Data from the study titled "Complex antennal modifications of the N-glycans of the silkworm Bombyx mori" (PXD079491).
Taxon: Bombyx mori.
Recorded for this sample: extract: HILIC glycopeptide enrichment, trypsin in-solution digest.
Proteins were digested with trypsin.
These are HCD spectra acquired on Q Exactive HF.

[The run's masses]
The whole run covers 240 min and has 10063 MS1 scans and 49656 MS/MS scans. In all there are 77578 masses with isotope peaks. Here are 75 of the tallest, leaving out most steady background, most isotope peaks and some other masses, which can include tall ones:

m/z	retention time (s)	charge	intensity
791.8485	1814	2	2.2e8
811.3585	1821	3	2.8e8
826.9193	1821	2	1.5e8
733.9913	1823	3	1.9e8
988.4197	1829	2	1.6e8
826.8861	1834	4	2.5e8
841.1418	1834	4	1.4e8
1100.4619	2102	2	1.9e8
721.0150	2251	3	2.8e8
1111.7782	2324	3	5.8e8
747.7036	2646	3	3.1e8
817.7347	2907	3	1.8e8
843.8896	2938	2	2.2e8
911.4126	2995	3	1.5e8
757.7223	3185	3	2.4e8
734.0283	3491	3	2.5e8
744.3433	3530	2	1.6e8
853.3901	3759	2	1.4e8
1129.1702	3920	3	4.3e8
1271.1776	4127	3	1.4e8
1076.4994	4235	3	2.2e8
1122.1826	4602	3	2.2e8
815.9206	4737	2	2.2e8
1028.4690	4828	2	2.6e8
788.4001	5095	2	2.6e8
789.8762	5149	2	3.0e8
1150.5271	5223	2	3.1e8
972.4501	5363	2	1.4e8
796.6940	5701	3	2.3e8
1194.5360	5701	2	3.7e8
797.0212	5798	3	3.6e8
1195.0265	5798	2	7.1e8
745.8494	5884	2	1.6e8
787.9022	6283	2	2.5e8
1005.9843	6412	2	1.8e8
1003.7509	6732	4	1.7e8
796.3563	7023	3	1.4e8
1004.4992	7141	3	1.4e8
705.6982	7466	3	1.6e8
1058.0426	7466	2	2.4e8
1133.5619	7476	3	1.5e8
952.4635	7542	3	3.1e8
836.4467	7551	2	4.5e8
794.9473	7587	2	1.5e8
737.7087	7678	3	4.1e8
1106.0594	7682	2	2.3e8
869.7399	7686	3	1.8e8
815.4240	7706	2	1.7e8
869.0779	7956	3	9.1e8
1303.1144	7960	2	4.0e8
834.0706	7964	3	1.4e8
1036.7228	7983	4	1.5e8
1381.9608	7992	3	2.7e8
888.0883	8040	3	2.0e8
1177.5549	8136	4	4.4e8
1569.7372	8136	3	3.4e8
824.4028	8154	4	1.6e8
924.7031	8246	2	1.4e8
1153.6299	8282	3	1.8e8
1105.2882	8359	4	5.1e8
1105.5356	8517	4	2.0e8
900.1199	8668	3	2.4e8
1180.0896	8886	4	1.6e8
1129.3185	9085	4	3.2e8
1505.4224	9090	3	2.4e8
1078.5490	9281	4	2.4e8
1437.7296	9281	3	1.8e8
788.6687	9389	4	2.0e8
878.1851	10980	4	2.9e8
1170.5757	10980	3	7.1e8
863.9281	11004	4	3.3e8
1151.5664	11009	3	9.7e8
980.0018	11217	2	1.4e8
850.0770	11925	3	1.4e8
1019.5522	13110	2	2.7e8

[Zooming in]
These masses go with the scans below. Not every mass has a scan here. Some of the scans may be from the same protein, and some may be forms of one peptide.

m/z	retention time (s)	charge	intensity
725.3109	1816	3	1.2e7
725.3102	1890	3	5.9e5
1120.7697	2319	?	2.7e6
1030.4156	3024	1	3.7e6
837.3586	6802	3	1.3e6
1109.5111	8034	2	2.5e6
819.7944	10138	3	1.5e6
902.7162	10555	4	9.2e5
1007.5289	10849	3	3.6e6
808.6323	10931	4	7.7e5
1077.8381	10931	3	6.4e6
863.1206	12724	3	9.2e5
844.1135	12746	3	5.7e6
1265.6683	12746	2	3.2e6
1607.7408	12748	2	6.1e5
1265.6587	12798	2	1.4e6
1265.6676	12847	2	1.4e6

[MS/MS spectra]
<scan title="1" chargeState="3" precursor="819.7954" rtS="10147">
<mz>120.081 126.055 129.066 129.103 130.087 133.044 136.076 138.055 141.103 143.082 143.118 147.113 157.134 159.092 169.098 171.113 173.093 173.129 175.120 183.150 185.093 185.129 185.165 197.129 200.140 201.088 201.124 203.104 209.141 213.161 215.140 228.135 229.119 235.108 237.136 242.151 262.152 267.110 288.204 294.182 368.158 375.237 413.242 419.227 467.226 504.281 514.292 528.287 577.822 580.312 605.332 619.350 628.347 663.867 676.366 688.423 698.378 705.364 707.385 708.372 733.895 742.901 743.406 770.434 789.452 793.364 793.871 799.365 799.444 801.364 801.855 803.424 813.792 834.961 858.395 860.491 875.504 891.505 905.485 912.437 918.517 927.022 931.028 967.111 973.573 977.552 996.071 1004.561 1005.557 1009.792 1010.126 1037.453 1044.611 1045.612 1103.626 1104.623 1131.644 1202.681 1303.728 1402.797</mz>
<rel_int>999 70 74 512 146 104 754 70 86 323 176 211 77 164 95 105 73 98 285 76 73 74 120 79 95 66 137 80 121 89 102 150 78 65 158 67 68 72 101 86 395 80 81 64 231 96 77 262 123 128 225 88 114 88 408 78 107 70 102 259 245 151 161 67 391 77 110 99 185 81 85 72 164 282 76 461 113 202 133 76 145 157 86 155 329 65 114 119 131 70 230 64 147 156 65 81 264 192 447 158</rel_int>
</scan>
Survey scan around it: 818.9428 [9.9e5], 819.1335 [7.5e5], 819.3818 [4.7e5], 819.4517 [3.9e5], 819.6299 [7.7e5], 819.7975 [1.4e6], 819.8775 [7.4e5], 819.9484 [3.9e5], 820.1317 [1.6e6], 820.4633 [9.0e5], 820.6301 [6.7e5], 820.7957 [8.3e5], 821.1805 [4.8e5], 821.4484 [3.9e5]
Candidate: TEHVLQPLHVTASALALATETVR, 0.99
What each peak is: 860.491 (y8) | 1303.728 (y13) | 676.366 (y6) | 368.158 (b3) | 789.452 (y7) | 973.573 (y9) | 175.120 (y1) | 834.961 (b16²⁺) | 1131.644 (y11) | 528.287 (b9²⁺) | 708.372 (b6) | 733.895 (b14-H2O²⁺) | 467.226 (b4) | 605.332 (y5) | 891.505 (b17²⁺) | 1202.681 (y12) | 799.444 (b15²⁺) | 813.792 (p-H2O³⁺) | 743.406 (b14²⁺ isotope) | 237.136 (internal-HV) | 1402.797 (y14) | 927.022 (b18²⁺) | 1045.612 (y20²⁺) | 742.901 (b14²⁺) | 1044.611 (y10) | 918.517 (b8) | 201.124 (internal-VT) | 580.312 (b5) | 577.822 (b10²⁺) | 209.141 (internal-HV-CO) | 185.165 (internal-VL-CO) | 628.347 (b11²⁺) | 996.071 (y19²⁺) | 875.504 (y17²⁺) | 698.378 (b13-H2O²⁺) | 707.385 (b13²⁺) | 173.129 (internal-VT-CO) | 504.281 (y4) | 213.161 (internal-VL) | 663.867 (b12²⁺) | 375.237 (y3) | 203.104 (a2) | 157.134 (internal-AL-CO) | 514.292 (y10-NH3²⁺) | 185.129 (internal-AL) | 173.093 (internal-TA) | 267.110 (internal-EH) | 242.151 (internal-LQ) | 770.434 (y15²⁺) | 977.552 (b19²⁺)

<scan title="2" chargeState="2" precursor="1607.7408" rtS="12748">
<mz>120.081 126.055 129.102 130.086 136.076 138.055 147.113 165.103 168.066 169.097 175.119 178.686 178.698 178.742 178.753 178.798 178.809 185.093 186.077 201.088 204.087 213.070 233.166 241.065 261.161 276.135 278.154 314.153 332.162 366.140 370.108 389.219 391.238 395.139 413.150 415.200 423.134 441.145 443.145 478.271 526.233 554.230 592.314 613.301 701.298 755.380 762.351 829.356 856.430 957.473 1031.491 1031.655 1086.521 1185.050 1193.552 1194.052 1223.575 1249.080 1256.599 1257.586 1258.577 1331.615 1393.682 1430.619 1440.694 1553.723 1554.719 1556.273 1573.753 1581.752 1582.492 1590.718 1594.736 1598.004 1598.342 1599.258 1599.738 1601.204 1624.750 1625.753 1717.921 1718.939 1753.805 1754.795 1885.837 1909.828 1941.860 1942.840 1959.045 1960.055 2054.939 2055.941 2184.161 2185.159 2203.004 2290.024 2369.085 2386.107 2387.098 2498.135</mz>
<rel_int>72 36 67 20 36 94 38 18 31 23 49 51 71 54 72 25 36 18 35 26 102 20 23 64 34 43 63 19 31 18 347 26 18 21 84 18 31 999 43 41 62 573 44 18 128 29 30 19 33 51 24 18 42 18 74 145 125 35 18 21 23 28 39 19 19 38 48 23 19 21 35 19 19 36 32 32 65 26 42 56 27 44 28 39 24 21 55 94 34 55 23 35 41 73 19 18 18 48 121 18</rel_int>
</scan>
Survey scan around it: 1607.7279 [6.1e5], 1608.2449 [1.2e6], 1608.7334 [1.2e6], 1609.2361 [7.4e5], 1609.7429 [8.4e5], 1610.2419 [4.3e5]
Candidate: C(+39.99)PEALFQPSFLGMEAC(+57.02)GIHETTYNSIMK, 0.75
What each peak is: 441.145 (b4) | 554.230 (b5) | 370.108 (b3) | 1194.052 (y21²⁺ isotope) | 701.298 (b6) | 1223.575 (y10) | 2387.098 (y21 isotope) | 413.150 (a4) | 1193.552 (y21²⁺) | 120.081 (imm F) | 129.102 (y1-H2O) | 241.065 (b2) | 278.154 (y2) | 526.233 (a5) | 1625.753 (y14 isotope) | 1941.860 (y17) | 957.473 (y8) | 2386.107 (y21) | 1554.719 (y13 isotope) | 592.314 (y5) | 276.135 (internal-FQ) | 1624.750 (y14) | 1086.521 (y9) | 478.271 (y4) | 1754.795 (y15 isotope) | 1393.682 (y12) | 147.113 (y1) | 1553.723 (y13) | 136.076 (imm Y) | 2055.941 (y18 isotope) | 261.161 (internal-LF) | 856.430 (y7) | 332.162 (internal-PSF) | 423.134 (b4-H2O) | 755.380 (y6) | 1753.805 (y15) | 201.088 (internal-EA) | 389.219 (internal-LFQ) | 233.166 (internal-LF-CO) | 2054.939 (y18) | 1257.586 (y22²⁺) | 130.086 (y1-NH3) | 213.070 (a2) | 829.356 (b7) | 314.153 (internal-PSF-H2O) | 391.238 (y3) | 2369.085 (y21-NH3) | 185.093 (internal-PS)

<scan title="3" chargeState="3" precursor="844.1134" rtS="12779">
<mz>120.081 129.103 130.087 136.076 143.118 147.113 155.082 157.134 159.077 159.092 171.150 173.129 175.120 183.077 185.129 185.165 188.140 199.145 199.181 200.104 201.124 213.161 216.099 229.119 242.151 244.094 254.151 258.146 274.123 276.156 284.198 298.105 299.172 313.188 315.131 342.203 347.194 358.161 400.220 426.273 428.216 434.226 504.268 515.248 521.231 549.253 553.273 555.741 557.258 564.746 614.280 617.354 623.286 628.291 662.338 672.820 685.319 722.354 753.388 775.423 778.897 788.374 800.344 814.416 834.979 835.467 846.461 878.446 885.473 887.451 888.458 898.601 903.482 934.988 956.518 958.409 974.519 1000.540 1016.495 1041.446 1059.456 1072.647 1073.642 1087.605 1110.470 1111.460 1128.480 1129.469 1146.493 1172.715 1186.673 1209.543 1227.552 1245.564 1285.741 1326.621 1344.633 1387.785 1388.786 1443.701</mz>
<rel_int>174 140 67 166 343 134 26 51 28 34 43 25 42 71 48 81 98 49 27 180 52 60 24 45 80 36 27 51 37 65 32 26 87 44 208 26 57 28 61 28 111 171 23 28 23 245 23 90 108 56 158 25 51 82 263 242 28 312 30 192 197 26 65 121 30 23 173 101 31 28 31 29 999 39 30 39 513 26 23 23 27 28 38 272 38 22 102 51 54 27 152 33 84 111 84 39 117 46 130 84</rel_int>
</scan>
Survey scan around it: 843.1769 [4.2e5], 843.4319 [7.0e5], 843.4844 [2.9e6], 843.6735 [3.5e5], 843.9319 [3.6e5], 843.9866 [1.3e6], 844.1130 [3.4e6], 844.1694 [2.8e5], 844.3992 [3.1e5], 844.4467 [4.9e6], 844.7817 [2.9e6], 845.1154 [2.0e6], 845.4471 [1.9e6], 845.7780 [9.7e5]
Candidate: AQDIEAGDGTTSVVVIAGALLDSAEK, 0.99
What each peak is: 903.482 (y9) | 974.519 (y10) | 1087.605 (y11) | 662.338 (y6) | 549.253 (y5) | 315.131 (b3) | 775.423 (y7) | 200.104 (b2) | 846.461 (y8) | 434.226 (y4) | 1186.673 (y12) | 129.103 (y1-H2O) | 147.113 (y1) | 1344.633 (b14) | 1245.564 (b13) | 428.216 (b4) | 557.258 (b5) | 1128.480 (b12-H2O) | 1285.741 (y13) | 1443.701 (b15) | 1227.552 (b13-H2O) | 628.291 (b6) | 185.165 (internal-VI-CO) | 242.151 (internal-IAG) | 183.077 (b2-NH3) | 130.087 (y1-NH3) | 276.156 (y2) | 800.344 (b8) | 400.220 (a4) | 213.161 (internal-VI) | 347.194 (y3) | 1146.493 (b12) | 201.124 (internal-DI-CO) | 1129.469 (b12-NH3) | 258.146 (y2-H2O) | 157.134 (internal-IA-CO) | 199.145 (internal-VV) | 185.129 (internal-IA) | 229.119 (internal-DI) | 313.188 (internal-IAGA) | 171.150 (internal-VV-CO) | 958.409 (b10) | 1326.621 (b14-H2O) | 244.094 (internal-QD) | 284.198 (internal-VIA) | 885.473 (y9-H2O) | 358.161 (internal-DIE) | 685.319 (b7) | 159.077 (internal-GT) | 1059.456 (b11) | 298.105 (b3-NH3) | 342.203 (internal-LLD) | 216.099 (internal-QD-CO) | 1041.446 (b11-H2O)

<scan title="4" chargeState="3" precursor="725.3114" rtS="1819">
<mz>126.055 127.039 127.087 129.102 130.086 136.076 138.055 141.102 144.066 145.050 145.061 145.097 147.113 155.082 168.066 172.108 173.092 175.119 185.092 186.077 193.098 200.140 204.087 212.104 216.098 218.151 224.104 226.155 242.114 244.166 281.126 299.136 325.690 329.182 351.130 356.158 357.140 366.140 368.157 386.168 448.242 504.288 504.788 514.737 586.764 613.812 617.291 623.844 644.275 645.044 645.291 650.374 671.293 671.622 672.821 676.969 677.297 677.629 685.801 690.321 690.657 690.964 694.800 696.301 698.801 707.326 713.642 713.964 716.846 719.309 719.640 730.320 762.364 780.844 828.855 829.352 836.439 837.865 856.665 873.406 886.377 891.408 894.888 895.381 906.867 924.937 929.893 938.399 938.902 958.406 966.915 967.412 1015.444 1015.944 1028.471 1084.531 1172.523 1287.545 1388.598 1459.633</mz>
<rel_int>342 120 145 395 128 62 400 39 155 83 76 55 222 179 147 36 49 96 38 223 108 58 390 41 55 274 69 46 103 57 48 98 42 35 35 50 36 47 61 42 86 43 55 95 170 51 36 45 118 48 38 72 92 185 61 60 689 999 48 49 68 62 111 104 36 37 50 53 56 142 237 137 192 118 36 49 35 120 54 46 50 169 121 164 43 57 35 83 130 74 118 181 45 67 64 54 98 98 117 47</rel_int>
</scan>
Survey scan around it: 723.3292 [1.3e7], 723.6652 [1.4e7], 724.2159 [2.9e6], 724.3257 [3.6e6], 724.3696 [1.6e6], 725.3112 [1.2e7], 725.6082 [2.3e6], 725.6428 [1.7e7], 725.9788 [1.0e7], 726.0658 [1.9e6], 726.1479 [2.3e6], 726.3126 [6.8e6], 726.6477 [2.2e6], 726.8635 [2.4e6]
Candidate: SGPGSNNTATN(+0.98)GSHEGQETEAK, 0.99
What each peak is: 677.629 (y20³⁺ isotope) | 677.297 (y20³⁺) | 129.102 (y1-H2O) | 218.151 (y2) | 719.640 (p-NH3³⁺) | 147.113 (y1) | 762.364 (y7) | 967.412 (y19²⁺ isotope) | 586.764 (y11²⁺) | 891.408 (y8) | 719.309 (p-H2O³⁺) | 730.320 (y14²⁺) | 938.902 (y18²⁺ isotope) | 130.086 (y1-NH3) | 894.888 (y17²⁺) | 837.865 (y16²⁺) | 780.844 (y15²⁺) | 966.915 (y19²⁺) | 644.275 (y12²⁺) | 1388.598 (y13) | 694.800 (y13²⁺) | 696.301 (y21³⁺) | 242.114 (b3) | 1287.545 (y12) | 1172.523 (y11) | 299.136 (b4) | 514.737 (y9²⁺) | 448.242 (y4) | 938.399 (y18²⁺) | 145.061 (b2) | 958.406 (y19-NH3²⁺) | 224.104 (b3-H2O) | 1015.944 (y20²⁺ isotope) | 1028.471 (y9) | 368.157 (b5-H2O) | 200.140 (y2-H2O) | 886.377 (y17-NH3²⁺) | 356.158 (internal-PGSN) | 829.352 (y16-NH3²⁺) | 281.126 (b4-H2O) | 685.801 (y13-H2O²⁺) | 1459.633 (y14) | 1015.444 (y20²⁺) | 386.168 (b5) | 212.104 (internal-GPG) | 828.855 (y16-H2O²⁺) | 329.182 (y3-H2O) | 929.893 (y18-NH3²⁺)

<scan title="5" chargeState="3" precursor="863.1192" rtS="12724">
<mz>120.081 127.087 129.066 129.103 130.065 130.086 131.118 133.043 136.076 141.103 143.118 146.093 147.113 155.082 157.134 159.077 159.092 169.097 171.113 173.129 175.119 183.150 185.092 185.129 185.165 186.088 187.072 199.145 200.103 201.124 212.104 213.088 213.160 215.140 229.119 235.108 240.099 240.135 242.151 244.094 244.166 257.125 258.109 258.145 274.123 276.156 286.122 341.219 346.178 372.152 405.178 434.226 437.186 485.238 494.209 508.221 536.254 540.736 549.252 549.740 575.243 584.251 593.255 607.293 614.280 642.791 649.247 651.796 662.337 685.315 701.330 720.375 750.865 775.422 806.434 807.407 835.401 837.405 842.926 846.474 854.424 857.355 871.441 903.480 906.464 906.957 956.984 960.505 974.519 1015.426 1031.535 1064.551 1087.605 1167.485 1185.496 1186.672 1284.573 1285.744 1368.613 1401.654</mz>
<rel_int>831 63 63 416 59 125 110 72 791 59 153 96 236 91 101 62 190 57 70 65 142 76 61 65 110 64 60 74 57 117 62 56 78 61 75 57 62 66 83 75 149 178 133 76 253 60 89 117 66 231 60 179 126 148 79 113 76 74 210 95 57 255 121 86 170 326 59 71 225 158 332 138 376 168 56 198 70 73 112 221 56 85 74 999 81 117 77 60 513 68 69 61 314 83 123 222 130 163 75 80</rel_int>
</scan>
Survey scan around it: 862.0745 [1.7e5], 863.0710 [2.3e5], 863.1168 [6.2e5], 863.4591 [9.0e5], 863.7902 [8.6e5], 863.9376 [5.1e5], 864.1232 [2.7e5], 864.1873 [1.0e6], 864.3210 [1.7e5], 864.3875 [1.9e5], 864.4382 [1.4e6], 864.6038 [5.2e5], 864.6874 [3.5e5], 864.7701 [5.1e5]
Candidate: (+57.02)-AQDIEAGDGTTSVVVIAGALLDSAEK, 0.30
What each peak is: 903.480 (y9) | 974.519 (y10) | 129.103 (y1-H2O) | 1087.605 (y11) | 147.113 (y1) | 372.152 (b3) | 662.337 (y6) | 1186.672 (y12) | 549.252 (y5) | 434.226 (y4) | 257.125 (b2) | 614.280 (b5) | 775.422 (y7) | 1285.744 (y13) | 685.315 (b6) | 485.238 (b4) | 258.109 (internal-EAG) | 1284.573 (b13-H2O) | 130.086 (y1-NH3) | 1185.496 (b12-H2O) | 341.219 (internal-VIAG) | 242.151 (internal-IAG) | 1401.654 (b14) | 258.145 (y2-H2O) | 244.094 (internal-AGD) | 1015.426 (b10) | 129.066 (b1) | 240.099 (b2-NH3) | 276.156 (y2) | 200.103 (internal-AGA)

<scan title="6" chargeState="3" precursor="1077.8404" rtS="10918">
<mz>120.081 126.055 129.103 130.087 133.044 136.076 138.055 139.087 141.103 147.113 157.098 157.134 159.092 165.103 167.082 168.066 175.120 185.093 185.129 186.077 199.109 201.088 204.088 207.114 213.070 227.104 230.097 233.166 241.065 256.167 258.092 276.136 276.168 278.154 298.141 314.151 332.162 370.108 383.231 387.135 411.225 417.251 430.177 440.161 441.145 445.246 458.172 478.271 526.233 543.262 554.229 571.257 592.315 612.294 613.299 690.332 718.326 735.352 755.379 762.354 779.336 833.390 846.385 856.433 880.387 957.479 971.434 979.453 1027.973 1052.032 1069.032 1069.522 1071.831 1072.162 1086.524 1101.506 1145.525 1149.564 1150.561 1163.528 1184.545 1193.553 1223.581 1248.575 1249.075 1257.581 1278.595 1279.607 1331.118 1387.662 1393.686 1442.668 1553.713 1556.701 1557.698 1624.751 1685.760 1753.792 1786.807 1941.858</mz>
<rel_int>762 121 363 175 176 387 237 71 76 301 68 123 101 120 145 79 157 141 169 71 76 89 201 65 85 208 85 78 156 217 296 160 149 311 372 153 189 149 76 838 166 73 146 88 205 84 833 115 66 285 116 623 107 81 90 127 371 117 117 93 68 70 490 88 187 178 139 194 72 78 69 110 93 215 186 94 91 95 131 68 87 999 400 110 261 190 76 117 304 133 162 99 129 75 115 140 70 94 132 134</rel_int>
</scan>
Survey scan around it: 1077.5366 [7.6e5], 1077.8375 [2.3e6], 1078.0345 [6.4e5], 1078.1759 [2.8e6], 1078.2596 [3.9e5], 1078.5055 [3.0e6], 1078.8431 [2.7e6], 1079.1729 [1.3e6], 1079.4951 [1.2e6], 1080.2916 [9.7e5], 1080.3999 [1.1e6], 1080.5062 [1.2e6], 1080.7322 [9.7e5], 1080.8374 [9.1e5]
Candidate: C(+57.02)PEALFQPSFLGMEAC(+57.02)GIHETTYNSIMK, 0.99
What each peak is: 1193.553 (y21²⁺) | 387.135 (b3) | 458.172 (b4) | 120.081 (imm F) | 571.257 (b5) | 846.385 (b7) | 1223.581 (y10) | 136.076 (imm Y) | 298.141 (internal-PEA) | 718.326 (b6) | 129.103 (y1-H2O) | 278.154 (y2) | 1331.118 (y23²⁺) | 147.113 (y1) | 258.092 (b2) | 543.262 (a5) | 1249.075 (y22-NH3²⁺) | 1072.162 (p-NH3³⁺) | 227.104 (internal-PE) | 1257.581 (y22²⁺) | 332.162 (internal-PSF) | 1086.524 (y9) | 957.479 (y8) | 133.044 (a1) | 130.087 (y1-NH3) | 185.129 (internal-AL) | 411.225 (internal-PEAL) | 1393.686 (y12) | 276.136 (internal-FQ) | 314.151 (internal-PSF-H2O) | 430.177 (a4) | 167.082 (internal-PS-H2O) | 185.093 (internal-PS) | 1624.751 (y14) | 971.434 (y17²⁺) | 1941.858 (y17) | 1387.662 (y24²⁺) | 1553.713 (y13) | 690.332 (a6) | 157.134 (internal-AL-CO) | 755.379 (y6) | 478.271 (y4) | 1248.575 (y22-H2O²⁺) | 592.315 (y5) | 1101.506 (y19²⁺) | 1753.792 (y15) | 1071.831 (p-H2O³⁺) | 201.088 (internal-EA) | 856.433 (y7) | 440.161 (b4-H2O) | 1184.545 (y21-H2O²⁺) | 230.097 (a2) | 445.246 (internal-PSFL) | 612.294 (y10²⁺) | 199.109 (internal-PE-CO) | 1027.973 (y18²⁺) | 157.098 (internal-PS-CO)

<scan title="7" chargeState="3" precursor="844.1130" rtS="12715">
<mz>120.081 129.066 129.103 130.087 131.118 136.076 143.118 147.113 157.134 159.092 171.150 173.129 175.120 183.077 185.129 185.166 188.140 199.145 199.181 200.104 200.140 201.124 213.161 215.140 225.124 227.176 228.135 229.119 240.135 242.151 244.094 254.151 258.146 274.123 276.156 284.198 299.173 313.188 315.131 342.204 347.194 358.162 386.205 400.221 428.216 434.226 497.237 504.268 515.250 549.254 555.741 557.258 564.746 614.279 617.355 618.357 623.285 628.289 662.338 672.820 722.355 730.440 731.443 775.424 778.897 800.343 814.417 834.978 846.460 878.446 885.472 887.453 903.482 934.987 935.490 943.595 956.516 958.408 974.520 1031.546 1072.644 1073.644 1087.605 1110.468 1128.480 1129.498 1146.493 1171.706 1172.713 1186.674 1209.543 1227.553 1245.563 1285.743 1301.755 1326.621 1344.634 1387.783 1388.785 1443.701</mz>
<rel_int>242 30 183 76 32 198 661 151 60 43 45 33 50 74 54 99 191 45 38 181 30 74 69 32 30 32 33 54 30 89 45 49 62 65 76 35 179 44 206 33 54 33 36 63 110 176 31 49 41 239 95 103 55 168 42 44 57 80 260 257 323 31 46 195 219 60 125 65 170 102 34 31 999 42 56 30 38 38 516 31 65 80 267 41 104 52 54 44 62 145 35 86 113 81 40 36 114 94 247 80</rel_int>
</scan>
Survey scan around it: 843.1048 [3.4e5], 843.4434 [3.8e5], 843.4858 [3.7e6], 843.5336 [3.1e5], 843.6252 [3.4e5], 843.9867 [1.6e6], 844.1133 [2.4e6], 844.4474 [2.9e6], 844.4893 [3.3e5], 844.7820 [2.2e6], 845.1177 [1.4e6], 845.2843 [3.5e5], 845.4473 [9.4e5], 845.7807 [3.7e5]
Same precursor as scan 3. The peaks in common include scan 3's y6, y7, y8, y9, y10, y11, y12 and y13.
Candidate: AQDIEAGDGTTSVVVIAGALLDSAEK, 0.99
What each peak is: 903.482 (y9) | 974.520 (y10) | 1087.605 (y11) | 662.338 (y6) | 549.254 (y5) | 315.131 (b3) | 775.424 (y7) | 129.103 (y1-H2O) | 200.104 (b2) | 434.226 (y4) | 846.460 (y8) | 147.113 (y1) | 1186.674 (y12) | 1344.634 (b14) | 1245.563 (b13) | 428.216 (b4) | 1128.480 (b12-H2O) | 557.258 (b5) | 185.166 (internal-VI-CO) | 242.151 (internal-IAG) | 1227.553 (b13-H2O) | 1285.743 (y13) | 1443.701 (b15) | 276.156 (y2) | 130.087 (y1-NH3) | 201.124 (internal-DI-CO) | 183.077 (b2-NH3) | 213.161 (internal-VI) | 400.221 (a4) | 258.146 (y2-H2O) | 157.134 (internal-IA-CO) | 800.343 (b8) | 1146.493 (b12) | 229.119 (internal-DI) | 347.194 (y3) | 185.129 (internal-IA) | 244.094 (internal-QD) | 199.145 (internal-VV) | 171.150 (internal-VV-CO) | 313.188 (internal-IAGA) | 199.181 (internal-LL-CO) | 958.408 (b10) | 956.516 (y10-H2O) | 1326.621 (b14-H2O) | 284.198 (internal-VIA) | 885.472 (y9-H2O) | 358.162 (internal-DIE) | 342.204 (internal-LLD) | 227.176 (internal-LL) | 129.066 (internal-AG)

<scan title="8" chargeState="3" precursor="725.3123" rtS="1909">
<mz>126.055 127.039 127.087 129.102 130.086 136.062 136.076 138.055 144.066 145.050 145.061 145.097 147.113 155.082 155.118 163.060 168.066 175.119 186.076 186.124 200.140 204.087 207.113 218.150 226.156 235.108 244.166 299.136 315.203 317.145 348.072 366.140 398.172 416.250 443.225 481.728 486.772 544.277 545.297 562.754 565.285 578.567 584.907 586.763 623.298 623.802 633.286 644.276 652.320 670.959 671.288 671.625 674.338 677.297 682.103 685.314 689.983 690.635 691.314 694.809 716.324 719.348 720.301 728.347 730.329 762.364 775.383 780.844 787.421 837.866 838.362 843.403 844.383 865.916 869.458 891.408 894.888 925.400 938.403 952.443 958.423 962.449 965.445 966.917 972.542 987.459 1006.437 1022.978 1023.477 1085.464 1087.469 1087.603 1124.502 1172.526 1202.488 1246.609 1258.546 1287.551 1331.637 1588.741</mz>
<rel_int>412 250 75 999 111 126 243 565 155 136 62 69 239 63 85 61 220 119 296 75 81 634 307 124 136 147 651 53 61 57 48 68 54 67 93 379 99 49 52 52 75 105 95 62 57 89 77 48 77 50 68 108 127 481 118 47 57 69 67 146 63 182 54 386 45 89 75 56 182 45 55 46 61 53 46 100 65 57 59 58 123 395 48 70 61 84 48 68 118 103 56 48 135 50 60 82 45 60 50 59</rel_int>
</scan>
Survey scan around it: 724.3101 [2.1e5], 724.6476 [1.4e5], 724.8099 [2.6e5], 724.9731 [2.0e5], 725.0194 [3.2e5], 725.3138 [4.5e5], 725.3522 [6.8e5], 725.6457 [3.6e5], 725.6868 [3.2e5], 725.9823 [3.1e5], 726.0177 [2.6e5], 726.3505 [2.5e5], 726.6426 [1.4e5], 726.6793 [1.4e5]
The same precursor as scan 4, but 2 min later. Shared peaks include that scan's y12²⁺, y13²⁺, y15²⁺, y16²⁺, y17²⁺, y18²⁺, y19²⁺ and y20³⁺.
Candidate: SGPGSNNTATN(+0.98)GSHEGQETEAK, 0.90
What each peak is: 129.102 (y1-H2O) | 677.297 (y20³⁺) | 147.113 (y1) | 694.809 (y13²⁺) | 218.150 (y2) | 130.086 (y1-NH3) | 891.408 (y8) | 762.364 (y7) | 200.140 (y2-H2O) | 966.917 (y19²⁺) | 894.888 (y17²⁺) | 586.763 (y11²⁺) | 145.061 (b2) | 1287.551 (y12) | 938.403 (y18²⁺) | 1087.469 (p²⁺) | 780.844 (y15²⁺) | 838.362 (y16²⁺ isotope) | 299.136 (b4) | 1172.526 (y11) | 644.276 (y12²⁺) | 1006.437 (y20-H2O²⁺) | 837.866 (y16²⁺)

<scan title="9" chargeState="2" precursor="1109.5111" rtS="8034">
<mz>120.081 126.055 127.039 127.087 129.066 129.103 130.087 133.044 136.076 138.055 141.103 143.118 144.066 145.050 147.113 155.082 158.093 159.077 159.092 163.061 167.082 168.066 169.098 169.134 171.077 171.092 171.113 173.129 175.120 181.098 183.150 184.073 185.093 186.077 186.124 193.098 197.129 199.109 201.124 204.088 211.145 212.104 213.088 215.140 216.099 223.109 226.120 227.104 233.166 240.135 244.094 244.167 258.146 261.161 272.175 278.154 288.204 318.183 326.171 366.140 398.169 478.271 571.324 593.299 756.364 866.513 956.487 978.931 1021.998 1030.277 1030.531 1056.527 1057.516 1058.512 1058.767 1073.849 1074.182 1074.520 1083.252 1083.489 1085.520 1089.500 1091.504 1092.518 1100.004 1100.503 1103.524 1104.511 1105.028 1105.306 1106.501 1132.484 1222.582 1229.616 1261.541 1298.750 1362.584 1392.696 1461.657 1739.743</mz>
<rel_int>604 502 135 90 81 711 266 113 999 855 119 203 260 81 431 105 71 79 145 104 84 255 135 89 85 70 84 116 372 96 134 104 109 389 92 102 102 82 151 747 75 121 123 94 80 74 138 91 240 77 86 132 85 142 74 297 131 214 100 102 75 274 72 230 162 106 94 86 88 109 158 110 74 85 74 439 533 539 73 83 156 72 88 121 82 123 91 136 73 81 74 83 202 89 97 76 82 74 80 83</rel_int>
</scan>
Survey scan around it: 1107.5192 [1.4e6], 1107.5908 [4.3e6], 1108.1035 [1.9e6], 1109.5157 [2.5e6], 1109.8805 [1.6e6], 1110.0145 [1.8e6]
Against scan 6, the neutral mass is about 1013.49 Da lighter. Shared peaks include that scan's y1, y2 and y4.
Candidate: FLGM(+15.99)EAC(+57.02)GIHETTYNSIMK, 0.75
What each peak is: 136.076 (imm Y) | 129.103 (y1-H2O) | 120.081 (imm F) | 147.113 (y1) | 278.154 (y2) | 478.271 (y4) | 130.087 (y1-NH3) | 233.166 (a2) | 318.183 (b3) | 261.161 (b2) | 1100.503 (p-H2O²⁺) | 133.044 (imm C(cam)) | 1261.541 (b11) | 1362.584 (b12)

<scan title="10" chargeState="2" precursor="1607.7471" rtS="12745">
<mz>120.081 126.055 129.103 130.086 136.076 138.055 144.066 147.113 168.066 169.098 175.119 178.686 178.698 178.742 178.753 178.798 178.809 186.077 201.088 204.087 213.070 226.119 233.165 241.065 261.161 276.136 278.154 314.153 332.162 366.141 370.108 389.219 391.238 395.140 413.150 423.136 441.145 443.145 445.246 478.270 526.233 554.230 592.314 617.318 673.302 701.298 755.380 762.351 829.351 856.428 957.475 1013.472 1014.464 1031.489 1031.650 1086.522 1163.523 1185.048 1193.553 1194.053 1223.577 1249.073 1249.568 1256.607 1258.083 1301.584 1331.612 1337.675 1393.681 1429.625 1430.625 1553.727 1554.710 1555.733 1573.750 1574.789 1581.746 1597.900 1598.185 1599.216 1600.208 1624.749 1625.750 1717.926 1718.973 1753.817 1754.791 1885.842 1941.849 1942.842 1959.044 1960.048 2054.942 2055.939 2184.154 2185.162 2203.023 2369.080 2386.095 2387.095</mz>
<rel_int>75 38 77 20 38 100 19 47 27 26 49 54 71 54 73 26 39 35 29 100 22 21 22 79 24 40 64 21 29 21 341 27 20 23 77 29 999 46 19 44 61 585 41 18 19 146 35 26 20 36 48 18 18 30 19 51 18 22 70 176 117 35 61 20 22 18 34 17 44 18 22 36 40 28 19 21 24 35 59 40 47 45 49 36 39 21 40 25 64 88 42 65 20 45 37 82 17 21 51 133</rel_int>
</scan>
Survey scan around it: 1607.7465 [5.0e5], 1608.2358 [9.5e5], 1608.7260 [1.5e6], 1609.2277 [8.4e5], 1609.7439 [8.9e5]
Compared with scan 6, the neutral mass is about 17.02 Da lighter. Recurring here: scan 6's y8, y9, y10, y12, y13, y14, y17 and y21²⁺. Shifted by that mass: scan 6's b2 to 241.065, b3 to 370.108, b4 to 441.145, b5 to 554.230, b6 to 701.298.
Candidate: C(+39.99)PEALFQPSFLGMEAC(+57.02)GIHETTYNSIMK, 0.75
What each peak is: 441.145 (b4) | 554.230 (b5) | 370.108 (b3) | 1194.053 (y21²⁺ isotope) | 701.298 (b6) | 2387.095 (y21 isotope) | 1223.577 (y10) | 1942.842 (y17 isotope) | 241.065 (b2) | 413.150 (a4) | 129.103 (y1-H2O) | 120.081 (imm F) | 1193.553 (y21²⁺) | 278.154 (y2) | 1941.849 (y17) | 1249.568 (y22-NH3²⁺ isotope) | 526.233 (a5) | 1086.522 (y9) | 2386.095 (y21) | 1625.750 (y14 isotope) | 957.475 (y8) | 147.113 (y1) | 1624.749 (y14) | 2055.939 (y18 isotope) | 478.270 (y4) | 1393.681 (y12) | 592.314 (y5) | 1599.216 (p-NH3²⁺) | 276.136 (internal-FQ) | 136.076 (imm Y) | 856.428 (y7) | 1553.727 (y13) | 755.380 (y6) | 1249.073 (y22-NH3²⁺) | 201.088 (internal-EA) | 423.136 (b4-H2O) | 332.162 (internal-PSF) | 389.219 (internal-LFQ) | 261.161 (internal-LF) | 1185.048 (y21-NH3²⁺) | 233.165 (internal-LF-CO) | 213.070 (a2) | 314.153 (internal-PSF-H2O) | 226.119 (internal-QP) | 2369.080 (y21-NH3) | 2054.942 (y18) | 391.238 (y3) | 829.351 (b7) | 130.086 (y1-NH3) | 673.302 (a6) | 445.246 (internal-PSFL)

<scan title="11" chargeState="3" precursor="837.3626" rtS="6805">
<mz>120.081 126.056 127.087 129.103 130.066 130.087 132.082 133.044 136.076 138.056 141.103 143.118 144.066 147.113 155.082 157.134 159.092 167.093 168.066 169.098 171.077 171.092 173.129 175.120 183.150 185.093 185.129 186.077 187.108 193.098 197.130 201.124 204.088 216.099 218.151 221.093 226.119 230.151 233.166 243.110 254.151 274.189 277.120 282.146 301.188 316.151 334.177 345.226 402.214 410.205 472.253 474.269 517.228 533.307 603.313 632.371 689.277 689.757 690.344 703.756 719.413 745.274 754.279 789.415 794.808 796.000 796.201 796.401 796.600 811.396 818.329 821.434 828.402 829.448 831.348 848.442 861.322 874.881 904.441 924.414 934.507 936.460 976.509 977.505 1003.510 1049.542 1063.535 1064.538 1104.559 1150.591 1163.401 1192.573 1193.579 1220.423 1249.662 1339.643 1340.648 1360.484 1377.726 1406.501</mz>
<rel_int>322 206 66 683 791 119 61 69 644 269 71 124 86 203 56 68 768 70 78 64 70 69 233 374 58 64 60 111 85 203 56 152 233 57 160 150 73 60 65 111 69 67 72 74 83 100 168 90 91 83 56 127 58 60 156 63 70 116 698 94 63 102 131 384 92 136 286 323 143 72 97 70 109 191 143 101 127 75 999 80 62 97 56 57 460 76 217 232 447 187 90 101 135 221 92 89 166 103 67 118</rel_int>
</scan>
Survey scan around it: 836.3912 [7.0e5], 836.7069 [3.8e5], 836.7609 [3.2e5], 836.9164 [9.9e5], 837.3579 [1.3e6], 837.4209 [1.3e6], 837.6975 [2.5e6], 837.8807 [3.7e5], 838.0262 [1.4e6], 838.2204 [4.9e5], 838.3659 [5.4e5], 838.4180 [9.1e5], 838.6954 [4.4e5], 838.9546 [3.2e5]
Candidate: KTGDDGDEDDDGWTVDVSEEAVR, 0.99
What each peak is: 904.441 (y8) | 159.092 (imm W) | 690.344 (y6) | 1003.510 (y9) | 1104.559 (y10) | 789.415 (y7) | 175.120 (y1) | 1220.423 (b12) | 603.313 (y5) | 831.348 (p-H2O³⁺) | 754.279 (b14²⁺) | 861.322 (b16²⁺) | 474.269 (y4) | 1406.501 (b13) | 745.274 (b14-H2O²⁺) | 316.151 (internal-TVD) | 703.756 (b13²⁺) | 794.808 (b15-H2O²⁺) | 345.226 (y3) | 1163.401 (b11) | 689.277 (b7) | 274.189 (y2) | 230.151 (b2) | 517.228 (b5)
Likely also present: GYIFESQTDTEAIAK [z=2] - 147.113 (y1) | 218.151 (y2) | 221.093 (b2) | 334.177 (b3) | 848.442 (y8) | 1063.535 (y10) | 1192.573 (y11) | 1339.643 (y12)

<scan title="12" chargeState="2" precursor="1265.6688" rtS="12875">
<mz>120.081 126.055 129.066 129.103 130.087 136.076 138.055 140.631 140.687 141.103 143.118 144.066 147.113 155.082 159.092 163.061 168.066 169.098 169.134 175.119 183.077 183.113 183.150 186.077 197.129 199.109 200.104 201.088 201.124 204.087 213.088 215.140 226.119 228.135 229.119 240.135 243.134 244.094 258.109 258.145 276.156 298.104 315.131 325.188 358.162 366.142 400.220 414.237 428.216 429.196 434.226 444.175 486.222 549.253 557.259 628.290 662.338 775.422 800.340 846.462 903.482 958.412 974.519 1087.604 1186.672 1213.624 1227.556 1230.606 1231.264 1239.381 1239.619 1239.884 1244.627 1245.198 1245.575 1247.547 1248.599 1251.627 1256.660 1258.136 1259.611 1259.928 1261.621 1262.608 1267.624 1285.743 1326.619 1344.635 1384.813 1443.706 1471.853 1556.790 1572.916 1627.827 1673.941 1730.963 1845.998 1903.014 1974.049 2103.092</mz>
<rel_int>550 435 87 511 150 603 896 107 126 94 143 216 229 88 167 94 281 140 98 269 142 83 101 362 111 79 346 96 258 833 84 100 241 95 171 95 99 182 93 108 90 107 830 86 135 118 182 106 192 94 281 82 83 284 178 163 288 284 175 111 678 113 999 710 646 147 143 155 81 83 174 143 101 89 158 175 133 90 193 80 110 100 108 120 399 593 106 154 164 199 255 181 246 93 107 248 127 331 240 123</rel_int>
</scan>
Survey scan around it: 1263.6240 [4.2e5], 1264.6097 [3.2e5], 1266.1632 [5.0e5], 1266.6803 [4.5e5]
Same neutral mass as scan 3, at another charge, but 2 min later. The peaks in common include scan 3's y6, y7, y8, y9, y10, y11, y12 and y13.
Candidate: AQDIEAGDGTTSVVVIAGALLDSAEK, 0.99
What each peak is: 974.519 (y10) | 315.131 (b3) | 1087.604 (y11) | 903.482 (y9) | 1186.672 (y12) | 1285.743 (y13) | 129.103 (y1-H2O) | 200.104 (b2) | 1903.014 (y20) | 662.338 (y6) | 549.253 (y5) | 775.422 (y7) | 434.226 (y4) | 201.124 (internal-DI-CO) | 1471.853 (y15) | 1730.963 (y18) | 1974.049 (y21) | 147.113 (y1) | 1443.706 (b15) | 428.216 (b4) | 400.220 (a4) | 244.094 (internal-QD) | 1556.790 (b16) | 557.259 (b5) | 800.340 (b8) | 229.119 (internal-DI) | 1384.813 (y14) | 628.290 (b6) | 1245.575 (b13) | 1344.635 (b14) | 130.087 (y1-NH3) | 1227.556 (b13-H2O) | 183.077 (b2-NH3) | 358.162 (internal-DIE) | 1845.998 (y19) | 2103.092 (y22) | 958.412 (b10) | 846.462 (y8) | 258.145 (y2-H2O) | 1673.941 (y17) | 298.104 (b3-NH3) | 1326.619 (b14-H2O) | 215.140 (internal-IE-CO) | 243.134 (internal-IE) | 201.088 (internal-EA) | 1627.827 (b17) | 258.109 (internal-EAG) | 276.156 (y2) | 129.066 (internal-AG) | 486.222 (internal-QDIE)

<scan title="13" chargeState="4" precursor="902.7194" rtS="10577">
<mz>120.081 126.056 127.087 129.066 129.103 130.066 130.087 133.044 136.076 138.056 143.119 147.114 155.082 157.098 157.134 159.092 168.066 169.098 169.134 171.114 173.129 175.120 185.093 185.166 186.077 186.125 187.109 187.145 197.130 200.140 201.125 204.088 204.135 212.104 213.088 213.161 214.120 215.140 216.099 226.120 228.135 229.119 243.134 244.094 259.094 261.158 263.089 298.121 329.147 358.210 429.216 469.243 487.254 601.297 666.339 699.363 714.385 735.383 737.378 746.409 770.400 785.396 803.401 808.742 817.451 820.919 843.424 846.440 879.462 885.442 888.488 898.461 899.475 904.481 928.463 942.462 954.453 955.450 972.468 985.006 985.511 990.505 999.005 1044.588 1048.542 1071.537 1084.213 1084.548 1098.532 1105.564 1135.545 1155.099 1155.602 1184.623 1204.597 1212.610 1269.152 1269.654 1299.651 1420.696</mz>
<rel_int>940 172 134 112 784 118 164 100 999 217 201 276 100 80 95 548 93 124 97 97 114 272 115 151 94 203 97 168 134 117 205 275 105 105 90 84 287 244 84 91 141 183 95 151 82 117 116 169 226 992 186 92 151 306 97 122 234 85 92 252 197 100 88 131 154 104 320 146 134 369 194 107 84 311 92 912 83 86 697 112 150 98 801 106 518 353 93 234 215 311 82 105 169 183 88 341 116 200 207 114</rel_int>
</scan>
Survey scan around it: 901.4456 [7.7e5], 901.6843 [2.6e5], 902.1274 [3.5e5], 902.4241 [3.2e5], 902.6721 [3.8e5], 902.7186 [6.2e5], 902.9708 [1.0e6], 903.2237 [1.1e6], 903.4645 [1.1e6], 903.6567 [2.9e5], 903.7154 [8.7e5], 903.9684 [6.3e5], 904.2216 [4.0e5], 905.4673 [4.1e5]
Candidate: TLGC(+57.02)RPIASLDHFTAENLVNVDLVEEINEPGGK, 0.99
What each peak is: 358.210 (y4) | 120.081 (imm F) | 942.462 (b17²⁺) | 999.005 (b18²⁺) | 129.103 (y1-H2O) | 972.468 (y9) | 1048.542 (b19²⁺) | 885.442 (b16²⁺) | 1071.537 (y10) | 1212.610 (b22²⁺) | 843.424 (y8) | 1105.564 (b20²⁺) | 601.297 (y6) | 214.120 (internal-VN) | 147.114 (y1) | 215.140 (b2) | 1084.548 (b29³⁺ isotope) | 714.385 (y7) | 329.147 (internal-NVD) | 1299.651 (y12) | 201.125 (internal-SL) | 186.125 (y2-H2O) | 143.119 (internal-LG-CO) | 1269.654 (b23²⁺ isotope) | 770.400 (b21³⁺) | 229.119 (internal-LD) | 1184.623 (b11) | 1155.602 (b21²⁺ isotope) | 187.145 (a2) | 130.087 (y1-NH3) | 185.166 (internal-LV-CO) | 487.254 (y5) | 244.094 (internal-EN) | 846.440 (b23³⁺) | 228.135 (internal-NL) | 127.087 (internal-PG-CO) | 879.462 (b24³⁺) | 197.130 (b2-H2O) | 808.742 (b22³⁺) | 699.363 (b19³⁺) | 200.140 (internal-NL-CO) | 261.158 (y3) | 1269.152 (b23²⁺) | 173.129 (internal-SL-CO) | 898.461 (p-NH3⁴⁺) | 212.104 (internal-PGG) | 1155.099 (b21²⁺) | 204.135 (y2) | 820.919 (b15²⁺) | 133.044 (imm C(cam)) | 155.082 (internal-PG) | 785.396 (b14²⁺) | 171.114 (internal-LG) | 666.339 (b18³⁺) | 187.109 (y2-NH3) | 243.134 (internal-EI) | 1084.213 (b29³⁺) | 737.378 (b20³⁺) | 469.243 (y5-H2O) | 955.450 (y9-NH3) | 213.161 (internal-LV) | 216.099 (internal-EN-CO) | 954.453 (y9-H2O) | 259.094 (internal-EE)

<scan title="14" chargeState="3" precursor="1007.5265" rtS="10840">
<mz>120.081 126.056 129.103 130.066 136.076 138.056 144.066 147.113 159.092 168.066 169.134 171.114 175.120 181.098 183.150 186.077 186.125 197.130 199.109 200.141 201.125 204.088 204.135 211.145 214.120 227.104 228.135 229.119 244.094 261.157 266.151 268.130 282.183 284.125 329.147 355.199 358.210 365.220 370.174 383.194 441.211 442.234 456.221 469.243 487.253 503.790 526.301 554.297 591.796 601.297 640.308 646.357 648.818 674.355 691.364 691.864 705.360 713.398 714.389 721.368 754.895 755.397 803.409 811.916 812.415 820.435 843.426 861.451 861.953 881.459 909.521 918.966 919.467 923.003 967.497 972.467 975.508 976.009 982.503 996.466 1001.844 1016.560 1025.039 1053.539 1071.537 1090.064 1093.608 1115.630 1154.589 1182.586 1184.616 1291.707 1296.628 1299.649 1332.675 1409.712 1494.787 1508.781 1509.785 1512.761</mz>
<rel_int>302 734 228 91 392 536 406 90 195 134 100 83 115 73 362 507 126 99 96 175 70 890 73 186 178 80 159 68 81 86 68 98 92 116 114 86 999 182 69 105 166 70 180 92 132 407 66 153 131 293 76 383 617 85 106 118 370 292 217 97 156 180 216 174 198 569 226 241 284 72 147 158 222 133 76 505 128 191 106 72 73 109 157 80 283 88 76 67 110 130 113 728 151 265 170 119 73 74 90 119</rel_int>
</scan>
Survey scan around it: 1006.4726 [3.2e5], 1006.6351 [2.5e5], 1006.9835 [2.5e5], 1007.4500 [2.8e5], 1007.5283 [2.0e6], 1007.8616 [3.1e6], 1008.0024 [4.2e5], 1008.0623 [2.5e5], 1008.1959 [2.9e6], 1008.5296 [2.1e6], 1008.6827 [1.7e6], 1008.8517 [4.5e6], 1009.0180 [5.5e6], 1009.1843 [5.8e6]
Relative to scan 13, the neutral mass is about 587.29 Da lighter. Shared peaks include scan 13's y3, y4, y5, y6, y8, y9, y10 and y12. Moved by the same mass, divided by the ion's charge: that scan's b16²⁺ to 591.796 (b11²⁺ here), b17²⁺ to 648.818 (b12²⁺ here), b18²⁺ to 705.360 (b13²⁺ here), b19²⁺ to 754.895 (b14²⁺ here), b20²⁺ to 811.916 (b15²⁺ here).
Candidate: PIASLDHFTAENLVNVDLVEEINEPGGK, 0.99
What each peak is: 358.210 (y4) | 648.818 (b12²⁺) | 972.467 (y9) | 705.360 (b13²⁺) | 183.150 (a2) | 120.081 (imm F) | 601.297 (y6) | 861.953 (b16²⁺ isotope) | 1071.537 (y10) | 1299.649 (y12) | 861.451 (b16²⁺) | 129.103 (y1-H2O) | 843.426 (y8) | 919.467 (b17²⁺ isotope) | 803.409 (b15-NH3²⁺) | 812.415 (b15²⁺ isotope) | 976.009 (b18²⁺ isotope) | 211.145 (b2) | 755.397 (b14²⁺ isotope) | 811.916 (b15²⁺) | 918.966 (b17²⁺) | 1025.039 (b19²⁺) | 754.895 (b14²⁺) | 1296.628 (b12) | 487.253 (y5) | 591.796 (b11²⁺) | 1182.586 (b11) | 975.508 (b18²⁺) | 186.125 (y2-H2O) | 1512.761 (y14) | 1409.712 (b13) | 284.125 (internal-EPG) | 329.147 (internal-NVD) | 1184.616 (y11) | 1154.589 (a11) | 982.503 (b9) | 469.243 (y5-H2O) | 282.183 (b3) | 147.113 (y1) | 1509.785 (b14 isotope) | 261.157 (y3) | 1053.539 (b10) | 640.308 (b12-NH3²⁺) | 1508.781 (b14) | 1001.844 (p-NH3³⁺) | 204.135 (y2) | 881.459 (b8) | 442.234 (internal-NVDL)

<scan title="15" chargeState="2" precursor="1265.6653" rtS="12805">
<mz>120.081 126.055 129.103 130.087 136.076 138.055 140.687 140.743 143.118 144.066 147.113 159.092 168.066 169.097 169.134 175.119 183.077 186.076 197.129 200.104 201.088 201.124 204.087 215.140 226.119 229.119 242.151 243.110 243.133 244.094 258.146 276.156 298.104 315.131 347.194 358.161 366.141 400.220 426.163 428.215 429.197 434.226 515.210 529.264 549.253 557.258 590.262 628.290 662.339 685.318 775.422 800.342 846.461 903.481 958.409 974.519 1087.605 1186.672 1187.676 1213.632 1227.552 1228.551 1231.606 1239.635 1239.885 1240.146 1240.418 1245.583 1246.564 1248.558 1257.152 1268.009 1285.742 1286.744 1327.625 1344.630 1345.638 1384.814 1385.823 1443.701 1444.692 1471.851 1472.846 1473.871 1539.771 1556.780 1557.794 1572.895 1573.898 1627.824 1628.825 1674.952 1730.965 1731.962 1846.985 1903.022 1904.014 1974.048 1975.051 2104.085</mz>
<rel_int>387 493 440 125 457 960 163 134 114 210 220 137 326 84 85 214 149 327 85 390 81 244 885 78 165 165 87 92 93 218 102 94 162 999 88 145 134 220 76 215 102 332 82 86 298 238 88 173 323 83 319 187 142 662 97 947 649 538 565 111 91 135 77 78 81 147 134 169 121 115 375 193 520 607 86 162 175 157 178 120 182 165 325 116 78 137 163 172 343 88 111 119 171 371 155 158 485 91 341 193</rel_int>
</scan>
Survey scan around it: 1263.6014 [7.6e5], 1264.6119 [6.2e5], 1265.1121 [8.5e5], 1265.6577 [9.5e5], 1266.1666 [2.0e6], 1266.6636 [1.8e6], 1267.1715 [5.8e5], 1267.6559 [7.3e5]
The same neutral mass as scan 7, in a different charge state. Shared peaks include that scan's y6, y7, y8, y9, y10, y11, y12 and y13.
Candidate: AQDIEAGDGTTSVVVIAGALLDSAEK, 0.99
What each peak is: 315.131 (b3) | 974.519 (y10) | 903.481 (y9) | 1087.605 (y11) | 1286.744 (y13 isotope) | 1187.676 (y12 isotope) | 1186.672 (y12) | 1285.742 (y13) | 129.103 (y1-H2O) | 200.104 (b2) | 434.226 (y4) | 662.339 (y6) | 775.422 (y7) | 549.253 (y5) | 201.124 (internal-DI-CO) | 557.258 (b5) | 400.220 (a4) | 147.113 (y1) | 244.094 (internal-QD) | 428.215 (b4) | 800.342 (b8) | 1444.692 (b15 isotope) | 1385.823 (y14 isotope) | 1345.638 (b14 isotope) | 628.290 (b6) | 1572.895 (y16) | 1730.965 (y18) | 229.119 (internal-DI) | 1471.851 (y15) | 1557.794 (b16 isotope) | 298.104 (b3-NH3) | 1344.630 (b14) | 1903.022 (y20) | 1384.814 (y14) | 183.077 (b2-NH3) | 358.161 (internal-DIE) | 846.461 (y8) | 1556.780 (b16) | 1228.551 (b13-H2O isotope) | 130.087 (y1-NH3) | 1443.701 (b15) | 1628.825 (b17 isotope) | 258.146 (y2-H2O) | 429.197 (internal-DIEA) | 958.409 (b10) | 276.156 (y2) | 243.133 (internal-IE) | 1227.552 (b13-H2O) | 1974.048 (y21) | 1627.824 (b17) | 347.194 (y3) | 242.151 (internal-IAG) | 529.264 (a5) | 685.318 (b7) | 201.088 (internal-EA) | 215.140 (internal-IE-CO) | 1539.771 (b16-NH3)

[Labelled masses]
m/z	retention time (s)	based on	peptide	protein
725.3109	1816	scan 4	SGPGSNNTATN(+0.98)GSHEGQETEAK	Eukaryotic translation initiation factor 5 (Q0ZB74)
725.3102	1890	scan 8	SGPGSNNTATN(+0.98)GSHEGQETEAK	Eukaryotic translation initiation factor 5 (Q0ZB74)
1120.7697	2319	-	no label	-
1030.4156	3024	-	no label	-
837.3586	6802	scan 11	KTGDDGDEDDDGWTVDVSEEAVR	Eukaryotic translation initiation factor 5 (Q0ZB74)
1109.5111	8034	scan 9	FLGM(+15.99)EAC(+57.02)GIHETTYNSIMK (uncertain)	A4, if the peptide is right
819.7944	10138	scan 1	TEHVLQPLHVTASALALATETVR	T-complex protein 1 subunit delta (Q2F6C4)
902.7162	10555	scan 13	TLGC(+57.02)RPIASLDHFTAENLVNVDLVEEINEPGGK	T-complex protein 1 subunit delta (Q2F6C4)
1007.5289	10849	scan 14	PIASLDHFTAENLVNVDLVEEINEPGGK	T-complex protein 1 subunit delta (Q2F6C4)
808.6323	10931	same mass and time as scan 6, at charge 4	C(+57.02)PEALFQPSFLGMEAC(+57.02)GIHETTYNSIMK	A4
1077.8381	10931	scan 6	C(+57.02)PEALFQPSFLGMEAC(+57.02)GIHETTYNSIMK	A4
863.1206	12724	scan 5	(+57.02)-AQDIEAGDGTTSVVVIAGALLDSAEK (only a guess)	T-complex protein 1 subunit delta (Q2F6C4), if the peptide is right
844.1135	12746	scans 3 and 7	AQDIEAGDGTTSVVVIAGALLDSAEK	T-complex protein 1 subunit delta (Q2F6C4)
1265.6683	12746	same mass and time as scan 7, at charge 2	AQDIEAGDGTTSVVVIAGALLDSAEK	T-complex protein 1 subunit delta (Q2F6C4)
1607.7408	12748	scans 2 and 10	C(+39.99)PEALFQPSFLGMEAC(+57.02)GIHETTYNSIMK (uncertain)	A4, if the peptide is right
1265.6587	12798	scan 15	AQDIEAGDGTTSVVVIAGALLDSAEK	T-complex protein 1 subunit delta (Q2F6C4)
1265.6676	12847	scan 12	AQDIEAGDGTTSVVVIAGALLDSAEK	T-complex protein 1 subunit delta (Q2F6C4)

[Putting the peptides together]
- Scans 1, 3, 7, 12, 13, 14 and 15: 4 peptides of T-complex protein 1 subunit delta (692795, Q2F6C4). These scans cover residues 90-115, 336-368 and 502-524 of its 537 residues. Scan 5 may belong here too.
- Scans 4, 8 and 11: 2 peptides of Eukaryotic translation initiation factor 5 (733088, Q0ZB74). These scans cover residues 170-191 and 215-237 of its 463 residues.